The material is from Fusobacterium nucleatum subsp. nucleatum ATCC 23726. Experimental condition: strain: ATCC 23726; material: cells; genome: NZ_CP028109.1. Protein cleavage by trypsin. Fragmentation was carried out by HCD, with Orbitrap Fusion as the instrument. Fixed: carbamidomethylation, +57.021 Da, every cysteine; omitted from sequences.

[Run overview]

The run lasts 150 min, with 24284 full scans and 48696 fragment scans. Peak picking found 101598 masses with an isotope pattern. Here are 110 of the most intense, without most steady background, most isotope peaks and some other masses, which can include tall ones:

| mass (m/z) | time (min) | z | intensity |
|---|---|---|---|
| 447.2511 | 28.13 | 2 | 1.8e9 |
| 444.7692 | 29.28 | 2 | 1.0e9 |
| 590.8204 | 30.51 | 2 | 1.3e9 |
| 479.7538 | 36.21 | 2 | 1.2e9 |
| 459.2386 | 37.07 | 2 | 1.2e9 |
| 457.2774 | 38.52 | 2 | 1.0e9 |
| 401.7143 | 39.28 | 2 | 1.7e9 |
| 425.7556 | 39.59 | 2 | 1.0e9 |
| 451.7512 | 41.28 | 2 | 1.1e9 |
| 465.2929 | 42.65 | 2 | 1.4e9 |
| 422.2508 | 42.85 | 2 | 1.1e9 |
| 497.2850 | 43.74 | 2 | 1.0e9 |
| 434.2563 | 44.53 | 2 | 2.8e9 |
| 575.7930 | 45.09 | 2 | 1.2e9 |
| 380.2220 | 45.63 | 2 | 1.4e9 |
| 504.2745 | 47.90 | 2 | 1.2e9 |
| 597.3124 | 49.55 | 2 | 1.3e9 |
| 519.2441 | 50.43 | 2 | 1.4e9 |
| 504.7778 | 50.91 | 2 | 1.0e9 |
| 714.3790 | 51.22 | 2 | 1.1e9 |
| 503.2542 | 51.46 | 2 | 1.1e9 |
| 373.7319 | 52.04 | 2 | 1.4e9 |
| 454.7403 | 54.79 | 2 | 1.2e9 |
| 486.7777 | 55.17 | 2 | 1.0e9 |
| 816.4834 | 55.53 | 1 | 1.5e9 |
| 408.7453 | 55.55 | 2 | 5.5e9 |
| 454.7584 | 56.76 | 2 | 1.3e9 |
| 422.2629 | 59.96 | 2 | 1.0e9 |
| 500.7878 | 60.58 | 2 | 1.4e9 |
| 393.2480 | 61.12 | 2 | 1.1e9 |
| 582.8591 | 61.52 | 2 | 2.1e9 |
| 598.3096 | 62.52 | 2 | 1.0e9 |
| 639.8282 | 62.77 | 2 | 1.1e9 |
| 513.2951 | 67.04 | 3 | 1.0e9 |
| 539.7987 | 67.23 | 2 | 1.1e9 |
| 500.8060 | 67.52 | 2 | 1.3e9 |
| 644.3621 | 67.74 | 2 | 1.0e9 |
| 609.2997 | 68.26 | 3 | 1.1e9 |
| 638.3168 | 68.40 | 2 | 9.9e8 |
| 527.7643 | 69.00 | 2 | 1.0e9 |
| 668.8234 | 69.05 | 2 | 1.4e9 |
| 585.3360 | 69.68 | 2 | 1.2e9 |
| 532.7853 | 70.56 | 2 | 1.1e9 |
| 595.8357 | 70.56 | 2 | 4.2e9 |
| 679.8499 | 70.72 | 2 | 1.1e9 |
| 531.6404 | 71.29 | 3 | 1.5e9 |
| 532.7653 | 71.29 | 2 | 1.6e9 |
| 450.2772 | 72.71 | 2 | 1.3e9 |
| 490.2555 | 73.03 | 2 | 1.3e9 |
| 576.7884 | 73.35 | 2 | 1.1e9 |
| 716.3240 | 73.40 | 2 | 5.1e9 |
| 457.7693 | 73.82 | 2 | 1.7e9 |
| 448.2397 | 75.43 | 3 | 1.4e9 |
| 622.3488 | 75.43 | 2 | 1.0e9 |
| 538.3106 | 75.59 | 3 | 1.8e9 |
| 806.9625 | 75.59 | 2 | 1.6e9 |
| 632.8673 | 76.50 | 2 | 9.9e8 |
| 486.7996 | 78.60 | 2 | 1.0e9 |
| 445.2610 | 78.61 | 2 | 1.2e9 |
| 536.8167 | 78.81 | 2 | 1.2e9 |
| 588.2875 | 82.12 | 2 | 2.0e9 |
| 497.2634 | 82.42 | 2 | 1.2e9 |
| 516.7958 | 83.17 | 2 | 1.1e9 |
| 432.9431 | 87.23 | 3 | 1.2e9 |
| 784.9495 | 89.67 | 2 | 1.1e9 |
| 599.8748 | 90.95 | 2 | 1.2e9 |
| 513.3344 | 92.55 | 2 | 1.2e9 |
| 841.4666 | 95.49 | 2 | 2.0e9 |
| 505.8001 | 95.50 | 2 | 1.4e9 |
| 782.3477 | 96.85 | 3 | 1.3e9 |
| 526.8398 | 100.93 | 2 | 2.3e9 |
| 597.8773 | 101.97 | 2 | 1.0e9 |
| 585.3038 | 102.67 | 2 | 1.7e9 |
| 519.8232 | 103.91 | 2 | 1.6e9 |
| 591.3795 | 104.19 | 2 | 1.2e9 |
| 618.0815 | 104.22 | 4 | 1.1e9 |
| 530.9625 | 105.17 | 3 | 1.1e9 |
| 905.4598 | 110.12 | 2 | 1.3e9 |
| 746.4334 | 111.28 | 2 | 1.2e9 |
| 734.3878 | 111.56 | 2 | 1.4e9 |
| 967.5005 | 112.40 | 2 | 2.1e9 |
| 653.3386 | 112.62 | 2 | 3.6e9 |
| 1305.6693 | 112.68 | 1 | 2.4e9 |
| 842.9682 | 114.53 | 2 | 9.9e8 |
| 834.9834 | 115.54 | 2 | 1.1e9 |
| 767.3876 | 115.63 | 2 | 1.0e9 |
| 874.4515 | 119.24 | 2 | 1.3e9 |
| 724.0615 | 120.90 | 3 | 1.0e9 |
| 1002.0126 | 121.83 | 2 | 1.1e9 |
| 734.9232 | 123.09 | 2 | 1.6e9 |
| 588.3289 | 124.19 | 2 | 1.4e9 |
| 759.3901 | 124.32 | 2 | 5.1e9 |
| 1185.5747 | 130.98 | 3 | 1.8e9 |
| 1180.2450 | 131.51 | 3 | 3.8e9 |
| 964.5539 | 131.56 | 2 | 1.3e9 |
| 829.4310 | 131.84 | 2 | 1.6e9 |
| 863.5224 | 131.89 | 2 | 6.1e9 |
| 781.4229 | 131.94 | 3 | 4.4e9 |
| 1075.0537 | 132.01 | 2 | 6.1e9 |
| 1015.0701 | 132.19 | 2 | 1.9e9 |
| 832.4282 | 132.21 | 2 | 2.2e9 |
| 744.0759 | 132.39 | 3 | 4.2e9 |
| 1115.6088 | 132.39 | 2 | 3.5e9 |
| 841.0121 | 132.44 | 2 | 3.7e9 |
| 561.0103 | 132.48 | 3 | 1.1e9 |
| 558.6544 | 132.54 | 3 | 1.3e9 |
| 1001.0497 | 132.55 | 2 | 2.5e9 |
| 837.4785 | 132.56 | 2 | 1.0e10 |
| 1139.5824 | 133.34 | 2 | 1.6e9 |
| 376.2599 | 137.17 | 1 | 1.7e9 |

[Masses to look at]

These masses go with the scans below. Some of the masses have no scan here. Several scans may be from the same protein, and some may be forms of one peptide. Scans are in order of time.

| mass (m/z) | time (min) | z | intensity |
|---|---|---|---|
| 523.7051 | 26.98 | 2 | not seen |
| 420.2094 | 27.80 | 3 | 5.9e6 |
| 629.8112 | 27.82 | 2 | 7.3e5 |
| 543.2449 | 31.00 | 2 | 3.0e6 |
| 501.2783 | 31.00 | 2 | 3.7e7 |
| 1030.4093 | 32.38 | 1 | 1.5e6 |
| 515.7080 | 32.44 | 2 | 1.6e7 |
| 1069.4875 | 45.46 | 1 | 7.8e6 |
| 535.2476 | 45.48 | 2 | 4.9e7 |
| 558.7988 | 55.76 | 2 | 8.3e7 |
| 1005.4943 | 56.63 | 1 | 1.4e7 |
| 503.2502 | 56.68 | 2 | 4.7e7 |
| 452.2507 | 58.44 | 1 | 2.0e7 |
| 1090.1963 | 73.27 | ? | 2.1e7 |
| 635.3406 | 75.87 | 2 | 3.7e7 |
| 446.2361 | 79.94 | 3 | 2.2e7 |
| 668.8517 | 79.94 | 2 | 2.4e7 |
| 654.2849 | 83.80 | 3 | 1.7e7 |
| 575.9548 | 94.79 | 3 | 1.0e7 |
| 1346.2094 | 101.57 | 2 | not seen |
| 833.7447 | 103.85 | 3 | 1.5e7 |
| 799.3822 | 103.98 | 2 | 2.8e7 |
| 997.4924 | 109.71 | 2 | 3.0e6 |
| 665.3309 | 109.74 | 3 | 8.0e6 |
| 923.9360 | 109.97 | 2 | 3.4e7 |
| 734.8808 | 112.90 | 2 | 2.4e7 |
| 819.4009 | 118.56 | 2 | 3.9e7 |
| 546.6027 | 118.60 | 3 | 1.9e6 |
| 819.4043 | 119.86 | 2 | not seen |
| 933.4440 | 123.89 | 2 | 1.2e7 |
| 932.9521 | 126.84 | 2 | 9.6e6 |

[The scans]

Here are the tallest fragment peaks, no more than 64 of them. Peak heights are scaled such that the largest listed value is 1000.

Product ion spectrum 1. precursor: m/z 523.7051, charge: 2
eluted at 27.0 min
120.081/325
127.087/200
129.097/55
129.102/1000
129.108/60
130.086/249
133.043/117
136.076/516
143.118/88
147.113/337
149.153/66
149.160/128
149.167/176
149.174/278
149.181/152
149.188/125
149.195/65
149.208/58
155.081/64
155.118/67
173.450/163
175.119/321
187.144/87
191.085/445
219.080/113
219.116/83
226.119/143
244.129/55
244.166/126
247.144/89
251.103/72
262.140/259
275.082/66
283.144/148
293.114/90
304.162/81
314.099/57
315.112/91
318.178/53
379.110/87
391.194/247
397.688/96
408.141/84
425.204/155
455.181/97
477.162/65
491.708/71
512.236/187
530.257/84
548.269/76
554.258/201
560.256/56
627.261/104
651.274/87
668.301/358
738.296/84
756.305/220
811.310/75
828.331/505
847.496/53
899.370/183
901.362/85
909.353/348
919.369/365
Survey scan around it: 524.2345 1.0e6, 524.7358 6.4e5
Sequence: M[Oxidation]ACNYSER (0.99)
Assignments:
- C(cam) immonium, 133.04
- Y immonium, 136.08
- b2-CH4SO, 155.08
- y1, 175.12
- a2, 191.09
- b2, 219.08
- y2, 304.16
- b3-CH4SO, 315.11
- b3, 379.11
- y3, 391.19
- precursor-CH4SO++, 491.71
- y4, 554.26
- y5-NH3, 651.27
- y5, 668.30
- y6-NH3, 811.31
- y6, 828.33
- y7, 899.37
Probable co-eluting peptide: KYEDSYDK [z=2] - y1 147.11, y2 262.14, y3 425.20, y4 512.24, y5 627.26, y6 756.31, b7 901.36, y7 919.37

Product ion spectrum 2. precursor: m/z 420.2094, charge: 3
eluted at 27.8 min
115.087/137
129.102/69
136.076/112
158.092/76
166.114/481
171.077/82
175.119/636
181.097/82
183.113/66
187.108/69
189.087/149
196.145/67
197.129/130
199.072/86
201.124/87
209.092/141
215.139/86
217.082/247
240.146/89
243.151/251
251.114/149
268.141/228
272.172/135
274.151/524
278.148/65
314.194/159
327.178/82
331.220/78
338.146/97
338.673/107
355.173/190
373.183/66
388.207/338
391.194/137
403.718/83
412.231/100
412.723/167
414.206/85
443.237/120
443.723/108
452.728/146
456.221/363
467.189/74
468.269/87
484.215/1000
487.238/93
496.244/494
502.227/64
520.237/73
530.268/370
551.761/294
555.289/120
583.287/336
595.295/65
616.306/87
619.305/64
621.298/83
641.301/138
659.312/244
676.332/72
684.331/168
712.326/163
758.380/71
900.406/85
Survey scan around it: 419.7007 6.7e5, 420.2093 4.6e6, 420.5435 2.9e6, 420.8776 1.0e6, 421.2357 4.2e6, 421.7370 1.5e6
Sequence: [Gln->pyro-Glu]-QRSEVESERR (0.99)
Assignments:
- y1-NH3, 158.09
- y2++, 166.11
- y1, 175.12
- int SE-CO, 189.09
- int SE-H2O, 199.07
- int SE, 217.08
- a2, 240.15
- b2-NH3, 251.11
- b2, 268.14
- y4++, 274.15
- y2-NH3, 314.19
- a3, 327.18
- y2, 331.22
- b3-NH3, 338.15
- y5++, 338.67
- b3, 355.17
- int RSE, 373.18
- y6++, 388.21
- precursor-H2O+++, 414.21
- y3-NH3, 443.24
- y7-H2O++, 443.72
- y7++, 452.73
- a4, 456.22
- b4-NH3, 467.19
- b4, 484.22
- y8-H2O++, 487.24
- y8++, 496.24
- int ESER, 502.23
- y4-NH3, 530.27
- a5, 555.29
- b5, 583.29
- y5-NH3, 659.31
- y5, 676.33
- a6, 684.33
- b6, 712.33
- y6-NH3, 758.38

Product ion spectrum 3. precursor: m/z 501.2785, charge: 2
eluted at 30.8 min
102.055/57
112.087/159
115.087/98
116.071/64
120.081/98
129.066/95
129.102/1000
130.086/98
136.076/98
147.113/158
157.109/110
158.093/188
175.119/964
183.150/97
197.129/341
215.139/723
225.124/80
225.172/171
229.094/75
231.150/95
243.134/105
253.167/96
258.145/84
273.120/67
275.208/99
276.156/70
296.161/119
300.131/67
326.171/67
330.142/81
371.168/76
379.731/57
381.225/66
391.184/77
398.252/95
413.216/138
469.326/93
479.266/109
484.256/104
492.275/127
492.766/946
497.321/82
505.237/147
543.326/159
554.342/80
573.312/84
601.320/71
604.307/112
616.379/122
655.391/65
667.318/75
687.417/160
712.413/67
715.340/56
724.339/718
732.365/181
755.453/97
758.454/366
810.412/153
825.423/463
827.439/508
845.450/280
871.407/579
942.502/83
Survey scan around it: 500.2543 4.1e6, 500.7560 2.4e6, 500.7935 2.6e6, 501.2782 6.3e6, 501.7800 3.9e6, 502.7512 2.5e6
Sequence: RLQVGTGDR (0.99)
Assignments:
- R-NH3 immonium, 112.09
- y1-H2O, 157.11
- y1-NH3, 158.09
- y1, 175.12
- b2-NH3, 253.17
- int VGT, 258.15
- y2-NH3, 273.12
- y3-NH3, 330.14
- b3-NH3, 381.23
- b3, 398.25
- a4, 469.33
- precursor-H2O++, 492.28
- precursor-NH3++, 492.77
- b4, 497.32
- y5, 505.24
- b5, 554.34
- y6, 604.31
- b6, 655.39
- b7, 712.41
- y7-NH3, 715.34
- y7, 732.37
- b8-NH3, 810.41
- b8, 827.44
- y8, 845.45

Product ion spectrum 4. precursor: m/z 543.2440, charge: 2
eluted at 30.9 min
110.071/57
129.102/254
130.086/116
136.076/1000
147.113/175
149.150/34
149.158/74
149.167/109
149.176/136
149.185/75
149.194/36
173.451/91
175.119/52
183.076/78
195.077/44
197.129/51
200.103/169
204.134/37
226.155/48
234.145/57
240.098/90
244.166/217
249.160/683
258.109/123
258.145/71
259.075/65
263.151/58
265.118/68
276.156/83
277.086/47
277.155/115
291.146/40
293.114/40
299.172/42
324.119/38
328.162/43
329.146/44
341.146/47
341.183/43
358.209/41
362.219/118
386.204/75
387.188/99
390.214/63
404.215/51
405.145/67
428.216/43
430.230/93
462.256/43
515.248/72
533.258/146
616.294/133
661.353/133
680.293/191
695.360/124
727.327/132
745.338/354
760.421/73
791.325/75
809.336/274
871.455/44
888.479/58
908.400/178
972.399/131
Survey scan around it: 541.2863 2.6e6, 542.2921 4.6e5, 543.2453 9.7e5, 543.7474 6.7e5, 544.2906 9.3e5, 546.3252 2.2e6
Sequence: LYEM[Oxidation]EQEK (0.99)
Assignments:
- y1-H2O, 129.10
- y1-NH3, 130.09
- Y immonium, 136.08
- y1, 147.11
- int EQ-H2O, 240.10
- a2, 249.16
- int EQ, 258.11
- y2-H2O, 258.15
- int EM[Oxidation]-H2O, 259.08
- int YE-CO, 265.12
- y2, 276.16
- int EM[Oxidation], 277.09
- b2, 277.16
- int YE, 293.11
- y3-H2O, 386.20
- y3-NH3, 387.19
- y3, 404.22
- int M[Oxidation]EQ, 405.15
- y4-H2O, 515.25
- y4, 533.26
- y5-CH4SO, 616.29
- y5, 680.29
- y6-CH4SO, 745.34
- y6-H2O, 791.33
- y6, 809.34
- y7-CH4SO, 908.40
- y7, 972.40

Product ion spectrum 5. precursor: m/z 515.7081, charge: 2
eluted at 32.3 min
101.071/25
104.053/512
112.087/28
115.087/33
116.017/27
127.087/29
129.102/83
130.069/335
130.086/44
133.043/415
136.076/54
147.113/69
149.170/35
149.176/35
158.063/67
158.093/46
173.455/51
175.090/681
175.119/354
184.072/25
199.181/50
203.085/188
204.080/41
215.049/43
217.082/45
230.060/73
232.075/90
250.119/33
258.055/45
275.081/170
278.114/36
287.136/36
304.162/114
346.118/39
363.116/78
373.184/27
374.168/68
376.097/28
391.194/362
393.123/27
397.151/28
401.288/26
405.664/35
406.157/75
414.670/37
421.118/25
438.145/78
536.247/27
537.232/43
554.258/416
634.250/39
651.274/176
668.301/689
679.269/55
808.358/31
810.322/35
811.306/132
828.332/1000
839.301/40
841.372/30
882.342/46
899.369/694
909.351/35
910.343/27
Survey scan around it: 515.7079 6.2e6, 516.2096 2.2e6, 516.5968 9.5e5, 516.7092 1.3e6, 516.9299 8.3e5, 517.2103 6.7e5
Relative to scan 1, this peptide measures about 15.99 Da lighter. The peaks in common include that scan's y1, y2, y3, y4, y5, y6 and y7. Shifted by that mass: that scan's b2 to 203.09, b3 to 363.12.
Sequence: MACNYSER (0.99)
Assignments:
- M immonium, 104.05
- R-NH3 immonium, 112.09
- C(cam) immonium, 133.04
- Y immonium, 136.08
- y1-NH3, 158.09
- a2, 175.09
- y1, 175.12
- b2, 203.09
- int AC-CO, 204.08
- int SE, 217.08
- int AC, 232.08
- int NY-CO, 250.12
- int CN, 275.08
- int NY, 278.11
- y2-NH3, 287.14
- y2, 304.16
- int ACN, 346.12
- b3, 363.12
- y3-H2O, 373.18
- y3-NH3, 374.17
- y3, 391.19
- y6-H2O++, 405.66
- y6-NH3++, 406.16
- y6++, 414.67
- int CNY, 438.15
- y4-H2O, 536.25
- y4-NH3, 537.23
- y4, 554.26
- y5-NH3, 651.27
- y5, 668.30
- y6-H2O, 810.32
- y6-NH3, 811.31
- y6, 828.33
- y7-NH3, 882.34
- y7, 899.37

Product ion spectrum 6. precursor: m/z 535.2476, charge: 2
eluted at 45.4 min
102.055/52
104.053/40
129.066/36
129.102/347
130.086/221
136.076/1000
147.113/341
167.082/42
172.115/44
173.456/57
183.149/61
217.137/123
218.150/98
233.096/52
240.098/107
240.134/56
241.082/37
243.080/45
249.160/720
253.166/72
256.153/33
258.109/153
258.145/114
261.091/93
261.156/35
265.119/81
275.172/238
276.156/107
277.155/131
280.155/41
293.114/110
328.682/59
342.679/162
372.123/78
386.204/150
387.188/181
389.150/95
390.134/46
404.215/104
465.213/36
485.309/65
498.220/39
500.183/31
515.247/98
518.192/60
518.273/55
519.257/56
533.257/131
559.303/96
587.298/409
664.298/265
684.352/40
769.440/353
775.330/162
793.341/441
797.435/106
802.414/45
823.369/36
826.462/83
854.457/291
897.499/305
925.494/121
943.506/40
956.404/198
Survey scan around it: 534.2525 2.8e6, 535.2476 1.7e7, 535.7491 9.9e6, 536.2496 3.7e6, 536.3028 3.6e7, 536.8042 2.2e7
Compared with scan 4, the neutral mass is about 15.99 Da lighter. The peaks in common include scan 4's b2, y1, y2, y3 and y4. Shifted by that mass: that scan's y5 to 664.30, y6 to 793.34, y7 to 956.40.
Sequence: LYEMEQEK (0.99)
Assignments:
- E immonium, 102.06
- M immonium, 104.05
- y1-H2O, 129.10
- y1-NH3, 130.09
- Y immonium, 136.08
- y1, 147.11
- int EM-CO, 233.10
- int EQ-H2O, 240.10
- int EM-H2O, 243.08
- a2, 249.16
- int EQ, 258.11
- y2-H2O, 258.15
- int EM, 261.09
- int YE-CO, 265.12
- y2, 276.16
- b2, 277.16
- int YE, 293.11
- int EME-H2O, 372.12
- y3-H2O, 386.20
- y3-NH3, 387.19
- int MEQ, 389.15
- int EME, 390.13
- y3, 404.22
- y4-H2O, 515.25
- int EMEQ, 518.19
- y4, 533.26
- y5, 664.30
- y6-H2O, 775.33
- y6, 793.34
- y7, 956.40

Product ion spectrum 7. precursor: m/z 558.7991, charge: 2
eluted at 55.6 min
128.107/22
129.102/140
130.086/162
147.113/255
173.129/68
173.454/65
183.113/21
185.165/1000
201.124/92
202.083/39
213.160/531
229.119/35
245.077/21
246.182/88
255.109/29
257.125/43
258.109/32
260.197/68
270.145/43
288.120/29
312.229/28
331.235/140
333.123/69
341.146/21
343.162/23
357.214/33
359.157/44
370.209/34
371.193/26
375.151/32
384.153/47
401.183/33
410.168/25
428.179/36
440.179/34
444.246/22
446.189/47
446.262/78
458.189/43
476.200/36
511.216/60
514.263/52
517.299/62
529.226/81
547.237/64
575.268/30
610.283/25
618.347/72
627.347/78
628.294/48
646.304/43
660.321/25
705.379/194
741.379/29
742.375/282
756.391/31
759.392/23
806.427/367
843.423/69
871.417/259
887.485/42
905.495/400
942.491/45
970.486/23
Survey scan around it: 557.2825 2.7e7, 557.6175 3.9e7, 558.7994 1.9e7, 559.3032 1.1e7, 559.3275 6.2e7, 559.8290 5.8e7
Sequence: DREILDEVK (0.99)
Assignments:
- y1-H2O, 129.10
- y1-NH3, 130.09
- y1, 147.11
- y2, 246.18
- b2-NH3, 255.11
- y3-H2O, 357.21
- b3-NH3, 384.15
- b3, 401.18
- b4, 514.26
- b5, 627.35
- b6, 742.38
- a7, 843.42
- b7, 871.42
- a8, 942.49
- b8, 970.49
Probable co-eluting peptide: VIVTSTADAIK [z=2] - b2 213.16, y2 260.20, b3 312.23, y3 331.24, y4 446.26, y5 517.30, y6 618.35, y7 705.38, y8 806.43, y9 905.50

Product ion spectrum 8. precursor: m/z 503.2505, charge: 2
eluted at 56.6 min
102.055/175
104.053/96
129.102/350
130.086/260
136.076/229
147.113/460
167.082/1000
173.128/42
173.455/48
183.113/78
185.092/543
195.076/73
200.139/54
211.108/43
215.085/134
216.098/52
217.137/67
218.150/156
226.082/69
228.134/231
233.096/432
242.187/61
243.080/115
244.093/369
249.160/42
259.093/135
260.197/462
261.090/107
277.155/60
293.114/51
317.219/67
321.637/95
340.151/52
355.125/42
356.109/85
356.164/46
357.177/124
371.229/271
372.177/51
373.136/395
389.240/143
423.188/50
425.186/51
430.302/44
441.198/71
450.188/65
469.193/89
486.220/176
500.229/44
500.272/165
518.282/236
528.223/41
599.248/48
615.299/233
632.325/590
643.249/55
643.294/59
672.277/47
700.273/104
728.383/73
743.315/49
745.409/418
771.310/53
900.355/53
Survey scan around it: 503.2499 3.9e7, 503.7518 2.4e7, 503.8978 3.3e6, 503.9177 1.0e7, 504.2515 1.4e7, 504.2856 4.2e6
Sequence: EMLNEELK (0.99)
Assignments:
- a1, 102.06
- M immonium, 104.05
- y1-H2O, 129.10
- y1-NH3, 130.09
- y1, 147.11
- int LN-CO, 200.14
- int NE-CO, 216.10
- int NE-H2O, 226.08
- int LN, 228.13
- a2, 233.10
- y2-H2O, 242.19
- b2-H2O, 243.08
- int NE, 244.09
- int EE, 259.09
- y2, 260.20
- b2, 261.09
- int NEE-H2O, 355.13
- b3-H2O, 356.16
- int LNE, 357.18
- y3-H2O, 371.23
- int EEL, 372.18
- int NEE, 373.14
- y3, 389.24
- int LNEE, 486.22
- y4-H2O, 500.27
- y4, 518.28
- b5-H2O, 599.25
- y5-NH3, 615.30
- y5, 632.33
- y6-NH3, 728.38
- y6, 745.41

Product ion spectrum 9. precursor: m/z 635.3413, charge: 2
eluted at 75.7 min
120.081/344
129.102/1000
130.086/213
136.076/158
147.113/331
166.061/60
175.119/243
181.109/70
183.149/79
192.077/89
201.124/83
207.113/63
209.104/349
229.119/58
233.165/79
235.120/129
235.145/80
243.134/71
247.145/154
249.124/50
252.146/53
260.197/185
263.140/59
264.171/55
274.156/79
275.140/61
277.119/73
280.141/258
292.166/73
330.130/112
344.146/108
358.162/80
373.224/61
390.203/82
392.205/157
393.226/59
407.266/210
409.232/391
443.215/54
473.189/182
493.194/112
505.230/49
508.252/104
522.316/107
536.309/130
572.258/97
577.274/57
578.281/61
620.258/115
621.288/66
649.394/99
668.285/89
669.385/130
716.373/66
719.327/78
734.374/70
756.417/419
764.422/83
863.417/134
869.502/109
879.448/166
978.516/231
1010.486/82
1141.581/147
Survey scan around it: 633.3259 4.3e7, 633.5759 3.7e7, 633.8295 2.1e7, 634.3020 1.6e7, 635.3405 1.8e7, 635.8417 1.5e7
Sequence: KYVDDIEFIK (0.99)
Assignments:
- F immonium, 120.08
- y1-H2O, 129.10
- y1-NH3, 130.09
- Y immonium, 136.08
- y1, 147.11
- y2, 260.20
- a2, 264.17
- b2-H2O, 274.16
- b2-NH3, 275.14
- b2, 292.17
- int VDD, 330.13
- int DDI, 344.15
- int DIE, 358.16
- b3-H2O, 373.22
- int IEF, 390.20
- y3, 407.27
- int VDDI, 443.22
- int DDIE, 473.19
- int YVDD, 493.19
- int DIEF, 505.23
- y4, 536.31
- b5, 621.29
- y5, 649.39
- b6, 734.37
- y6, 764.42
- b7, 863.42
- y7, 879.45
- y8, 978.52
- b8, 1010.49
- y9, 1141.58

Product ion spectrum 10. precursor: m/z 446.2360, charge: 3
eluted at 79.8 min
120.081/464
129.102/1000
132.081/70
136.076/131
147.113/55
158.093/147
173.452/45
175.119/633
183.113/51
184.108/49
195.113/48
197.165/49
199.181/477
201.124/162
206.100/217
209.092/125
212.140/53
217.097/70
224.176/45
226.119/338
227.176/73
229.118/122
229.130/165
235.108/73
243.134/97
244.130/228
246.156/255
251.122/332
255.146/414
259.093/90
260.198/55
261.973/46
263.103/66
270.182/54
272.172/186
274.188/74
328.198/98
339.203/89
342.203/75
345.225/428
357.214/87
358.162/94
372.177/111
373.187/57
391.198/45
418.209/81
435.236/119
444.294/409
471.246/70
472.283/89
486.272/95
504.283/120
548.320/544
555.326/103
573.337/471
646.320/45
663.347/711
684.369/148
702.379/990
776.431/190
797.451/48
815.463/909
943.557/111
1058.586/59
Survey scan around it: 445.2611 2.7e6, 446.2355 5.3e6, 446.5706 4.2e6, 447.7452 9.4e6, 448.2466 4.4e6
Sequence: MFDKLEEVVAR (0.99)
Assignments:
- F immonium, 120.08
- y1-NH3, 158.09
- y1, 175.12
- int EV-CO, 201.12
- int EV, 229.12
- y2-NH3, 229.13
- int FD-CO, 235.11
- int LE, 243.13
- int DK, 244.13
- y2, 246.16
- a2, 251.12
- int EE, 259.09
- int FD, 263.10
- int VVA, 270.18
- y3-NH3, 328.20
- y3, 345.23
- int DKL, 357.21
- int EEV, 358.16
- int LEE, 372.18
- int FDK, 391.20
- y4, 444.29
- int LEEV, 471.25
- y8++, 472.28
- int FDKL, 504.28
- y5-H2O, 555.33
- y5, 573.34
- y6-H2O, 684.37
- y6, 702.38
- y7-H2O, 797.45
- y7, 815.46
- y8, 943.56
- y9, 1058.59

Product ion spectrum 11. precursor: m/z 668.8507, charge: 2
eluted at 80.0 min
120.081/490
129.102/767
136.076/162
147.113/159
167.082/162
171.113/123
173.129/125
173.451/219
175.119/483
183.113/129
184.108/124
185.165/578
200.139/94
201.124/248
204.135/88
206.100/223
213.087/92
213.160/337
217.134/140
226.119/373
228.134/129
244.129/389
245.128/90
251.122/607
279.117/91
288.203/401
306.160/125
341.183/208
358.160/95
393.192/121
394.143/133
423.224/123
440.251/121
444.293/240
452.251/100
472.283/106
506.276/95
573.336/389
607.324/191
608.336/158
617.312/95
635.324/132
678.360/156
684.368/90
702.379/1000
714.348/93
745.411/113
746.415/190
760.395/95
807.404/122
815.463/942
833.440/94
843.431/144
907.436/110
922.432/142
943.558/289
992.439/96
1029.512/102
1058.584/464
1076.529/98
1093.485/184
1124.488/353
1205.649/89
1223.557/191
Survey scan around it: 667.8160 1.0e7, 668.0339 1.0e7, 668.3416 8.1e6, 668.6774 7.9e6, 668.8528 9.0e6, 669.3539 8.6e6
The same neutral mass as scan 10, in a different charge state and at about the same time. The peaks in common include that scan's y1, y4, y5, y6, y7, y8, y8++ and y9.
Sequence: MFDKLEEVVAR (0.99)
Assignments:
- F immonium, 120.08
- y1, 175.12
- a2, 251.12
- b2, 279.12
- int EEV, 358.16
- b3, 394.14
- y4, 444.29
- y8++, 472.28
- y5, 573.34
- a5, 607.32
- b5-H2O, 617.31
- b5, 635.32
- y6-H2O, 684.37
- y6, 702.38
- y7, 815.46
- y8, 943.56
- y9, 1058.58
- y10, 1205.65
Probable co-eluting peptide: FPTDYYQFEK [z=2] - y1 147.11, b2 245.13, y3 423.22, y5 714.35, y7 992.44, y8 1093.49

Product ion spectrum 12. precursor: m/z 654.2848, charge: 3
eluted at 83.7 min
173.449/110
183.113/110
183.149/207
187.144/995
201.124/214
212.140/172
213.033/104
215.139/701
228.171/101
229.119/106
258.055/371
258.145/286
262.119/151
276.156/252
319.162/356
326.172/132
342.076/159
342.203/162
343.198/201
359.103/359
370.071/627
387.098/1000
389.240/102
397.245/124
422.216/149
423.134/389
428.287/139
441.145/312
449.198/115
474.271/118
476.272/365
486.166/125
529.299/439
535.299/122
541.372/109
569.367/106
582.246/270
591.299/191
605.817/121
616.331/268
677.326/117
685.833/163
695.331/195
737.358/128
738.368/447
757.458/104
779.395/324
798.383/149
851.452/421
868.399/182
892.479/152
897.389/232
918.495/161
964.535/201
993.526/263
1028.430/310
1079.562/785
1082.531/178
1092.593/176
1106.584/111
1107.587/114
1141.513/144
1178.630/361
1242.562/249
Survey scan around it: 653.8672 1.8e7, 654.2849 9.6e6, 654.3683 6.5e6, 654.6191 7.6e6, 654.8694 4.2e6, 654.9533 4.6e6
Sequence: no peptide assigned
A peptide near this m/z would explain some peaks: KVDIIFDSIEK [z=2] - b2 228.17, y2 276.16, b3 343.20, y3 389.24, y4 476.27, b5 569.37, y5 591.30, y6 738.37, y7 851.45, b8 918.50, y8 964.54, y9 1079.56, y10 1178.63

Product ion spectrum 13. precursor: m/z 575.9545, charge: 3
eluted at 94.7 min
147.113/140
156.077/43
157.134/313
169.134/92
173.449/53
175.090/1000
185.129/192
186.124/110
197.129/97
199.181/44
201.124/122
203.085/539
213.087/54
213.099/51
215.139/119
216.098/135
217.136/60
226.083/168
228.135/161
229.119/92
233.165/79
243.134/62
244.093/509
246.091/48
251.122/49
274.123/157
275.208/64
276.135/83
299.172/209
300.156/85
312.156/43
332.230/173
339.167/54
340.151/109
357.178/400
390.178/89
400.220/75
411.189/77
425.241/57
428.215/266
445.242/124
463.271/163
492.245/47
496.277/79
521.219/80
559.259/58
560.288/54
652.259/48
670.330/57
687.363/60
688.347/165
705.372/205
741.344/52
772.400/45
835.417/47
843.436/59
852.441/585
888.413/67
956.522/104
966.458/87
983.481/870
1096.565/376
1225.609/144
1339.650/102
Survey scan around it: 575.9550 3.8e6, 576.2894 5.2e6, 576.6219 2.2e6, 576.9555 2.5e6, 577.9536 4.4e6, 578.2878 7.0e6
Sequence: AMALNEIMFQNMGKK (0.99)
Assignments:
- y1, 147.11
- int AL-CO, 157.13
- a2, 175.09
- int AL, 185.13
- int GK, 186.12
- b2, 203.09
- int EI-CO, 215.14
- int NE-CO, 216.10
- int NE-H2O, 226.08
- int LN, 228.14
- int EI, 243.13
- int NE, 244.09
- int NM, 246.09
- b3, 274.12
- y2, 275.21
- int FQ, 276.14
- int ALN, 299.17
- y3, 332.23
- int LNE-H2O, 339.17
- int LNE, 357.18
- int FQN, 390.18
- int ALNE, 428.22
- y4, 463.27
- y8++, 492.25
- int MFQN, 521.22
- y5-NH3, 560.29
- y11++, 670.33
- y6-NH3, 688.35
- y6, 705.37
- y7-NH3, 835.42
- y7, 852.44
- y8-NH3, 966.46
- y8, 983.48
- y9, 1096.57
- y10, 1225.61
- y11, 1339.65

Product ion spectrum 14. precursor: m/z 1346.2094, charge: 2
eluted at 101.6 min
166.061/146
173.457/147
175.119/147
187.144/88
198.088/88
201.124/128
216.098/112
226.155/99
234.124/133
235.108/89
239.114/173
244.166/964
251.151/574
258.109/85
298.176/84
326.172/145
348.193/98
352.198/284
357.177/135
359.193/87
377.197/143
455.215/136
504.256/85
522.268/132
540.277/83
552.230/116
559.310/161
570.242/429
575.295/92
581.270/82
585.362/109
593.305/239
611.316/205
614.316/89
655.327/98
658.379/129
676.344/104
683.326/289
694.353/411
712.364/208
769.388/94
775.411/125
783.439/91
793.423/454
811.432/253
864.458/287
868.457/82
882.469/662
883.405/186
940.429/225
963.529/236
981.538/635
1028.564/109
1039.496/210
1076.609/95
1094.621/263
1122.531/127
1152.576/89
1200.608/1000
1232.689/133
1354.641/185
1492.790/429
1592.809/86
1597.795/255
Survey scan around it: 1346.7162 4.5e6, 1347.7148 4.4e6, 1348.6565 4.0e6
Sequence: IHTSTATVAVLPEVEDIQEVTVDPK (0.99)
Assignments:
- int TV, 201.12
- y2-H2O, 226.16
- int HT, 239.11
- y2, 244.17
- b2, 251.15
- int QE, 258.11
- int PEV, 326.17
- b3, 352.20
- int DIQ, 357.18
- y3, 359.19
- int PEVE, 455.22
- b5-H2O, 522.27
- b5, 540.28
- y5, 559.31
- int PEVED, 570.24
- b6-H2O, 593.31
- b6, 611.32
- y6, 658.38
- int PEVEDI, 683.33
- b7-H2O, 694.35
- b7, 712.36
- a8, 783.44
- b8-H2O, 793.42
- b8, 811.43
- b9-H2O, 864.46
- b9, 882.47
- b10-H2O, 963.53
- b10, 981.54
- y9, 1028.56
- b11-H2O, 1076.61
- b11, 1094.62
- y14, 1597.80

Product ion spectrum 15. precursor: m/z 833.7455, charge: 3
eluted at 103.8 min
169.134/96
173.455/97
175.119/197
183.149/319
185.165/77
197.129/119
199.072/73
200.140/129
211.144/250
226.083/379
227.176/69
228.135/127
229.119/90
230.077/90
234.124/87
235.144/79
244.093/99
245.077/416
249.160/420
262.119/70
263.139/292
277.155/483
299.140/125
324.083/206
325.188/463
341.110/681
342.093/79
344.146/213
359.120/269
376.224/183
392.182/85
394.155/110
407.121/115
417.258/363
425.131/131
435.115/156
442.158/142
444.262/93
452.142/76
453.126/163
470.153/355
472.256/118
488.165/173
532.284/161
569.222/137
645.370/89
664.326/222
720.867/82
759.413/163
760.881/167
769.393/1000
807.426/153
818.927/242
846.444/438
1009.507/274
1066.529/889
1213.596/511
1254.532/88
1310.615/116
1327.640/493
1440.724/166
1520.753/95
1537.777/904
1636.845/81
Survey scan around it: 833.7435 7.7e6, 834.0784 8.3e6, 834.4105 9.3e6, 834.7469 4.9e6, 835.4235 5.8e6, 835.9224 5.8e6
Sequence: ENDEVYIVPLNFGYSNIDNKR (0.99)
Assignments:
- int VP-CO, 169.13
- y1, 175.12
- int PL-CO, 183.15
- int VP, 197.13
- int LN-CO, 200.14
- int PL, 211.14
- b2-H2O, 226.08
- int LN, 228.14
- int EV, 229.12
- int ND, 230.08
- int NF-CO, 234.12
- int VY-CO, 235.14
- b2, 244.09
- int DE, 245.08
- int YI-CO, 249.16
- int NF, 262.12
- int VY, 263.14
- int YI, 277.16
- int PLN, 325.19
- b3-H2O, 341.11
- b3-NH3, 342.09
- int DEV, 344.15
- b3, 359.12
- int VYI, 376.22
- int EVY, 392.18
- y3, 417.26
- b4-H2O, 470.15
- int PLNF, 472.26
- b4, 488.17
- y4, 532.28
- b5-H2O, 569.22
- y5, 645.37
- y11++, 664.33
- y12++, 720.87
- y6, 759.41
- y13-NH3++, 760.88
- y13++, 769.39
- y14++, 818.93
- y7, 846.44
- y8, 1009.51
- y9, 1066.53
- y10, 1213.60
- y11-NH3, 1310.62
- y11, 1327.64
- y12, 1440.72
- y13-NH3, 1520.75
- y13, 1537.78
- y14, 1636.85

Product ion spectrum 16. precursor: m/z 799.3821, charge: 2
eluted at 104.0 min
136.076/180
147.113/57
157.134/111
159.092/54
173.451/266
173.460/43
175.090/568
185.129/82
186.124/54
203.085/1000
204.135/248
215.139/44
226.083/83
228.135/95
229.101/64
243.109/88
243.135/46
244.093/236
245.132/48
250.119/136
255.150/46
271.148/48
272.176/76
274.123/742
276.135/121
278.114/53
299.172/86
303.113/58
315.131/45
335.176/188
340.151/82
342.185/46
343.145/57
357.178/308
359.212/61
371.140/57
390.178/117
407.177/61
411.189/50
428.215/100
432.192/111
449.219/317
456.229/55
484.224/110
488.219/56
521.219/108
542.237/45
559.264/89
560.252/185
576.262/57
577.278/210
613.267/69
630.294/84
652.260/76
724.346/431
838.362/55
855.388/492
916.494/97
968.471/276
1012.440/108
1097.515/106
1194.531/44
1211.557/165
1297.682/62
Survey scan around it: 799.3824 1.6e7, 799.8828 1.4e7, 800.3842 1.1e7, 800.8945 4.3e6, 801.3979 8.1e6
Against scan 13, the neutral mass is about 128.09 Da lighter. Recurring here: that scan's b2, b3 and y1. Shifted by that mass: scan 13's y3 to 204.14 (y2 here), y4 to 335.18 (y3 here), y6 to 577.28 (y5 here), y7 to 724.35 (y6 here), y8 to 855.39 (y7 here).
Sequence: AMALNEIMFQNMGK (0.99)
Assignments:
- y1, 147.11
- int AL-CO, 157.13
- a2, 175.09
- int AL, 185.13
- y2-H2O, 186.12
- b2, 203.09
- y2, 204.14
- int EI-CO, 215.14
- int NE-H2O, 226.08
- int LN, 228.14
- int QN, 243.11
- int EI, 243.14
- int NE, 244.09
- int IM, 245.13
- b3, 274.12
- int FQ, 276.14
- int ALN, 299.17
- int NMG, 303.11
- y3, 335.18
- int LNE, 357.18
- int FQN, 390.18
- int MFQ, 407.18
- int ALNE, 428.22
- y4-NH3, 432.19
- y4, 449.22
- b5-NH3, 484.22
- int NEIM, 488.22
- int MFQN, 521.22
- y5-NH3, 560.25
- y5, 577.28
- b6-NH3, 613.27
- b6, 630.29
- y6, 724.35
- y7-NH3, 838.36
- y7, 855.39
- y8, 968.47
- y9, 1097.52
- y10-NH3, 1194.53
- y10, 1211.56

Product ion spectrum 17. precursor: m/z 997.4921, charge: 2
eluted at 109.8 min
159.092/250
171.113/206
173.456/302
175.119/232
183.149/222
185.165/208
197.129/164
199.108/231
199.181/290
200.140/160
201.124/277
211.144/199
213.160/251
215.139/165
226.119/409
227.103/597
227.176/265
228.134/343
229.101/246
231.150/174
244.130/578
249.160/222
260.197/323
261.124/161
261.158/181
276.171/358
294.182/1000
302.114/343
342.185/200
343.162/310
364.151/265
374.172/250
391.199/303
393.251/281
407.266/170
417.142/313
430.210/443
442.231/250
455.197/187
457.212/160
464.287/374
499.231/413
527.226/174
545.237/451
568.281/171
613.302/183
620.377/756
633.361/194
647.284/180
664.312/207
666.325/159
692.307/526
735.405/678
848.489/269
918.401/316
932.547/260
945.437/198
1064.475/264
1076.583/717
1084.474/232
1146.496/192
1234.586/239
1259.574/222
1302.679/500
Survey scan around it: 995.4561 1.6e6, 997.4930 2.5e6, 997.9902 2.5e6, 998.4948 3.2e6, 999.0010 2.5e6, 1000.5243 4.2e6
Sequence: KDWDFPEPMLN[Deamidated]GVAVFK (0.98)
Assignments:
- W immonium, 159.09
- int VA, 171.11
- b2-H2O, 226.12
- b2-NH3, 227.10
- int GVA, 228.13
- int PM, 229.10
- b2, 244.13
- y2-H2O, 276.17
- y2, 294.18
- int DW, 302.11
- int PML, 342.19
- int N[Deamidated]GVA, 343.16
- int FPE, 374.17
- y3, 393.25
- int DWD, 417.14
- b3, 430.21
- int PEPM, 455.20
- int PMLN[Deamidated], 457.21
- y4, 464.29
- b4-H2O, 527.23
- b4, 545.24
- int PEPML, 568.28
- int PMLN[Deamidated]GV, 613.30
- y6, 620.38
- a5, 664.31
- b5, 692.31
- y7, 735.41
- y8, 848.49
- b7, 918.40
- y10, 1076.58
- b9, 1146.50
- b10, 1259.57
- y12, 1302.68

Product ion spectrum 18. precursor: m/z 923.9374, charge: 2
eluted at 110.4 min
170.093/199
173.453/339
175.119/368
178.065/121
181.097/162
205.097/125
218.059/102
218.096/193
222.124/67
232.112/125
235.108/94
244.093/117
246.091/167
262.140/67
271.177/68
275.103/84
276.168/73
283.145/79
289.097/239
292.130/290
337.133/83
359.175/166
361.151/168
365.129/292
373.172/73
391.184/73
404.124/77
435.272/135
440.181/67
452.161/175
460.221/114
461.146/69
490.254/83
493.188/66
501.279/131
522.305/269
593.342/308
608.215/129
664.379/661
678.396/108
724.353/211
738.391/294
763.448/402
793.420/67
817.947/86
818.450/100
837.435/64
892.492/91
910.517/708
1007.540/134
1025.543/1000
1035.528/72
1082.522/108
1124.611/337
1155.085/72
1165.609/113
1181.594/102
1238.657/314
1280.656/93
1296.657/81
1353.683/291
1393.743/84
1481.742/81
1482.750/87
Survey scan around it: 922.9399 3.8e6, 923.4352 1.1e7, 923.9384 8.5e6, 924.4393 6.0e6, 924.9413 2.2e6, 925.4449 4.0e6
Sequence: YQCVMGTGLISFVEDK (0.90)
Assignments:
- y2, 262.14
- b2-NH3, 275.10
- b2, 292.13
- y3-H2O, 373.17
- y3, 391.18
- b3, 452.16
- y4, 490.25
- y6, 724.35
- y7, 837.44
- y9, 1007.54
- y11, 1165.61
- y12, 1296.66

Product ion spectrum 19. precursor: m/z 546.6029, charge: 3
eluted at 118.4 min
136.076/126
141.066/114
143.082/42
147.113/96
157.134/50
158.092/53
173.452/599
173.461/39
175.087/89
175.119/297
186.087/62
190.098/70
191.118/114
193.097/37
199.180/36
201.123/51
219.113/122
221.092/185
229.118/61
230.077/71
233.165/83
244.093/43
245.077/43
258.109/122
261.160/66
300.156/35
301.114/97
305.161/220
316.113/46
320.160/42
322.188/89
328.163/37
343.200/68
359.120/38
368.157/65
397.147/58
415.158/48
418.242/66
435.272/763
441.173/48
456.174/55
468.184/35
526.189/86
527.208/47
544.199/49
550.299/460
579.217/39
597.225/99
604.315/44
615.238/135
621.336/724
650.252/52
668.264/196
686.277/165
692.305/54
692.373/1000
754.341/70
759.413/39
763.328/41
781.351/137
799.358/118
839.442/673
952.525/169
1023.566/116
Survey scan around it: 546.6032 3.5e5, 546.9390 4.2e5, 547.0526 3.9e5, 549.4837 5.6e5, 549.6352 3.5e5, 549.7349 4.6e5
Sequence: GGAGGDEAALFAADLFR (0.99)
Assignments:
- int AA, 143.08
- a3, 158.09
- y1, 175.12
- b3, 186.09
- int FA-CO, 191.12
- int DL-CO, 201.12
- int FA, 219.11
- int DL, 229.12
- int GGD, 230.08
- int LF-CO, 233.17
- int DE, 245.08
- int AAD, 258.11
- int LF, 261.16
- int ADL, 300.16
- int AGGD, 301.11
- y2-NH3, 305.16
- int DEA, 316.11
- y2, 322.19
- int GGDE, 359.12
- b6-H2O, 397.15
- b6, 415.16
- y3-NH3, 418.24
- y3, 435.27
- b7-H2O, 526.19
- b7, 544.20
- y4, 550.30
- b8-H2O, 597.23
- y5-NH3, 604.32
- b8, 615.24
- y5, 621.34
- b9-H2O, 668.26
- b9, 686.28
- y6, 692.37
- b10-H2O, 781.35
- b10, 799.36
- y7, 839.44
- y8, 952.53
- y9, 1023.57

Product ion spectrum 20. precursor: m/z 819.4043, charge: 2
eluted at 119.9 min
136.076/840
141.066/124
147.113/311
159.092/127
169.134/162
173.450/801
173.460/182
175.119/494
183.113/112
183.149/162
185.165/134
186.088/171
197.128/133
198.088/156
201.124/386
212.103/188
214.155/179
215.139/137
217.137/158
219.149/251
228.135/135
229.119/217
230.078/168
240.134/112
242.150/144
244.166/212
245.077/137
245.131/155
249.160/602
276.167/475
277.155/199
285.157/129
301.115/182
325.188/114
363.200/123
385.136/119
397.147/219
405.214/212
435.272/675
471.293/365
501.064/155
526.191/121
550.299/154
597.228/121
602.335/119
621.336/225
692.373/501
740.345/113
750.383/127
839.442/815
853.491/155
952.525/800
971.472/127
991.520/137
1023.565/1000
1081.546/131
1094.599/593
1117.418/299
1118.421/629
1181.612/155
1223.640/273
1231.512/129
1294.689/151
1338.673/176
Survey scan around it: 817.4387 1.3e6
Same neutral mass as scan 19, in a different charge state. Recurring here: scan 19's y1, y3, y4, y5, y6, y7, y8 and y9.
Sequence: GGAGGDEAALFAADLFR (0.99)
Assignments:
- y1, 175.12
- b3, 186.09
- int GGD, 230.08
- int AGGD, 301.12
- b6-H2O, 397.15
- y3, 435.27
- b7-H2O, 526.19
- y4, 550.30
- b8-H2O, 597.23
- y5, 621.34
- y6, 692.37
- y7, 839.44
- y8, 952.53
- y9, 1023.57
- y10, 1094.60
- y11, 1223.64
- y12, 1338.67

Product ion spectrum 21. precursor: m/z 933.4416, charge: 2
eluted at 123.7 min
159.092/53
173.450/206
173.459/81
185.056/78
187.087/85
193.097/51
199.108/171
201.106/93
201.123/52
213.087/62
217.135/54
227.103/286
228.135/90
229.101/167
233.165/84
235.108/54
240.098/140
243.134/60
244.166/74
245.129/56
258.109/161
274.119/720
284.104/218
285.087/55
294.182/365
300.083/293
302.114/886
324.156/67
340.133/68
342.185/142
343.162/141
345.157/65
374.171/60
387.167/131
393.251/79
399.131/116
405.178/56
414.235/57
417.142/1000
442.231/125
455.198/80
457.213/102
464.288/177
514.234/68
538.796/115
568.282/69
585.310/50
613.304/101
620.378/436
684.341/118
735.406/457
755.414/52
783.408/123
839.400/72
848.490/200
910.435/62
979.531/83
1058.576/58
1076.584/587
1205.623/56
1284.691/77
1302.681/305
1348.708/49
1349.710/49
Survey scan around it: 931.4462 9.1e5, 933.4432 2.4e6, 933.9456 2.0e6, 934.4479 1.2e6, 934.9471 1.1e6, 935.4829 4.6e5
Against scan 17, the neutral mass is about 128.10 Da lighter. The peaks in common include scan 17's y2, y3, y4, y6, y7, y8, y10 and y12. Moved by the same mass: that scan's b3 to 302.11 (b2 here), b4 to 417.14 (b3 here).
Sequence: DWDFPEPMLN[Deamidated]GVAVFK (0.99)
Assignments:
- W immonium, 159.09
- int PE-CO, 199.11
- int PM-CO, 201.11
- int FP-CO, 217.14
- int PE, 227.10
- int GVA, 228.14
- int PM, 229.10
- int FP, 245.13
- a2, 274.12
- b2-H2O, 284.10
- y2, 294.18
- b2, 302.11
- int PEP, 324.16
- int PML, 342.19
- int N[Deamidated]GVA, 343.16
- int FPE, 374.17
- y3, 393.25
- b3-H2O, 399.13
- b3, 417.14
- int PEPM, 455.20
- int PMLN[Deamidated], 457.21
- y4, 464.29
- int PMLN[Deamidated]G, 514.23
- y10++, 538.80
- int PEPML, 568.28
- int PMLN[Deamidated]GV, 613.30
- y6, 620.38
- y7, 735.41
- y8, 848.49
- y9, 979.53
- y10, 1076.58
- y11, 1205.62
- y12, 1302.68

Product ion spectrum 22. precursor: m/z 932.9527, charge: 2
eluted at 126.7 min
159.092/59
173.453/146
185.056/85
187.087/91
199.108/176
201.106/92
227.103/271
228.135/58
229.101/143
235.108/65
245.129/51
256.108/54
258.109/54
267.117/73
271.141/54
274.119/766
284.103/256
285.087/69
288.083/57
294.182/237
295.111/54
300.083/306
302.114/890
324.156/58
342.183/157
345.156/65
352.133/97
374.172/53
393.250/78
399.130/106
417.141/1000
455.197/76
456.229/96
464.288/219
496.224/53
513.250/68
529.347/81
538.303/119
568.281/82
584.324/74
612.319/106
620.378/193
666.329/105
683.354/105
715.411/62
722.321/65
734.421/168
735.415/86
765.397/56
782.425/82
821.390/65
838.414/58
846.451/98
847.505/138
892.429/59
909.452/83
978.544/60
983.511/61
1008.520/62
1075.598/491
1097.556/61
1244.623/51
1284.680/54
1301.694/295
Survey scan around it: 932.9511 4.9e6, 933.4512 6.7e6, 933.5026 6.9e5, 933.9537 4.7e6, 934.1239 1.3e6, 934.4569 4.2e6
Relative to scan 21, this peptide measures about 0.98 Da lighter. The peaks in common include scan 21's b2, b3, y2, y3, y4 and y6. Shifted by that mass, divided by the ion's charge: that scan's y7 to 734.42, y8 to 847.51, y9 to 978.54, y10 to 1075.60, y10++ to 538.30.
Sequence: DWDFPEPMLNGVAVFK (0.99)
Assignments:
- W immonium, 159.09
- int PE-CO, 199.11
- int PM-CO, 201.11
- int PE, 227.10
- int LN, 228.14
- int PM, 229.10
- int FP, 245.13
- int NGV, 271.14
- a2, 274.12
- b2-H2O, 284.10
- y2, 294.18
- b2, 302.11
- int PEP, 324.16
- int PML, 342.18
- int FPE, 374.17
- y3, 393.25
- b3-H2O, 399.13
- b3, 417.14
- int PEPM, 455.20
- int PMLN, 456.23
- y4, 464.29
- int PMLNG, 513.25
- y10++, 538.30
- int PEPML, 568.28
- int PMLNGV, 612.32
- y6, 620.38
- y7, 734.42
- y8, 847.51
- y9, 978.54
- y10, 1075.60
- y12, 1301.69

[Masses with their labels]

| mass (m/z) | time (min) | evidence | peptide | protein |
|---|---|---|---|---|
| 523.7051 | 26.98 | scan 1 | M[Oxidation]ACNYSER | MFS transporter (D5RE47) |
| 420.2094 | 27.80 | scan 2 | [Gln->pyro-Glu]-QRSEVESERR | prfA |
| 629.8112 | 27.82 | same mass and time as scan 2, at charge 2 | [Gln->pyro-Glu]-QRSEVESERR | prfA |
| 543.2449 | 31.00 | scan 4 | LYEM[Oxidation]EQEK | prfA |
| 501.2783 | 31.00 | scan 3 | RLQVGTGDR | prfA |
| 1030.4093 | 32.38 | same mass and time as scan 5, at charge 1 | MACNYSER | MFS transporter (D5RE47) |
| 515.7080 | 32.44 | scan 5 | MACNYSER | MFS transporter (D5RE47) |
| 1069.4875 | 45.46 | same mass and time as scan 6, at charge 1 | LYEMEQEK | prfA |
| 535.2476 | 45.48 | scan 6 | LYEMEQEK | prfA |
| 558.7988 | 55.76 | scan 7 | DREILDEVK | MFS transporter (D5RE47) |
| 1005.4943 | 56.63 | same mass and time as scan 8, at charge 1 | EMLNEELK | prfA |
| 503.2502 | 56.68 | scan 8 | EMLNEELK | prfA |
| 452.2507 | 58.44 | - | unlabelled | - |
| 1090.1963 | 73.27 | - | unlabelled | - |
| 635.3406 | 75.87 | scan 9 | KYVDDIEFIK | prfA |
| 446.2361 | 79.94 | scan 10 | MFDKLEEVVAR | prfA |
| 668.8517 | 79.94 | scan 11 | MFDKLEEVVAR | prfA |
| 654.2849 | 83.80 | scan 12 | unlabelled | - |
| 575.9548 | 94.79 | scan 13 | AMALNEIMFQNMGKK | MFS transporter (D5RE47) |
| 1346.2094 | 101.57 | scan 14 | IHTSTATVAVLPEVEDIQEVTVDPK | prfA |
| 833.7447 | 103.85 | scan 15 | ENDEVYIVPLNFGYSNIDNKR | MFS transporter (D5RE47) |
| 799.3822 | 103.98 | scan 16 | AMALNEIMFQNMGK | MFS transporter (D5RE47) |
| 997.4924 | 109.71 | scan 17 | KDWDFPEPMLN[Deamidated]GVAVFK | MFS transporter (D5RE47) |
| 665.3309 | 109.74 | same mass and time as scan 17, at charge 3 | KDWDFPEPMLN[Deamidated]GVAVFK | MFS transporter (D5RE47) |
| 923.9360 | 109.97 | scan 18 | YQCVMGTGLISFVEDK | MFS transporter (D5RE47) |
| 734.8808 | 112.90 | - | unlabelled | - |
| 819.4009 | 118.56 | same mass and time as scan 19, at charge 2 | GGAGGDEAALFAADLFR | prfA |
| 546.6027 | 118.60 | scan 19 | GGAGGDEAALFAADLFR | prfA |
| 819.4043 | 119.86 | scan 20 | GGAGGDEAALFAADLFR | prfA |
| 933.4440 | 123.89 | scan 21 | DWDFPEPMLN[Deamidated]GVAVFK | MFS transporter (D5RE47) |
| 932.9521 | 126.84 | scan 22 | DWDFPEPMLNGVAVFK | MFS transporter (D5RE47) |

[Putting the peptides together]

- Scans 1, 5, 7, 13, 15, 16, 17, 18, 21 and 22: 8 peptides of MFS transporter (HMPREF0397_1482, D5RE47). These scans cover residues 5-13, 32-52, 89-112 and 116-146 of its 158 residues.
- Scans 2, 3, 4, 6, 8, 9, 10, 11, 14, 19 and 20: 8 peptides of Peptide chain release factor 1 (prfA, Q8R5W0). These scans cover residues 9-19, 61-70, 83-90, 124-140, 203-227 and 285-310 of its 365 residues.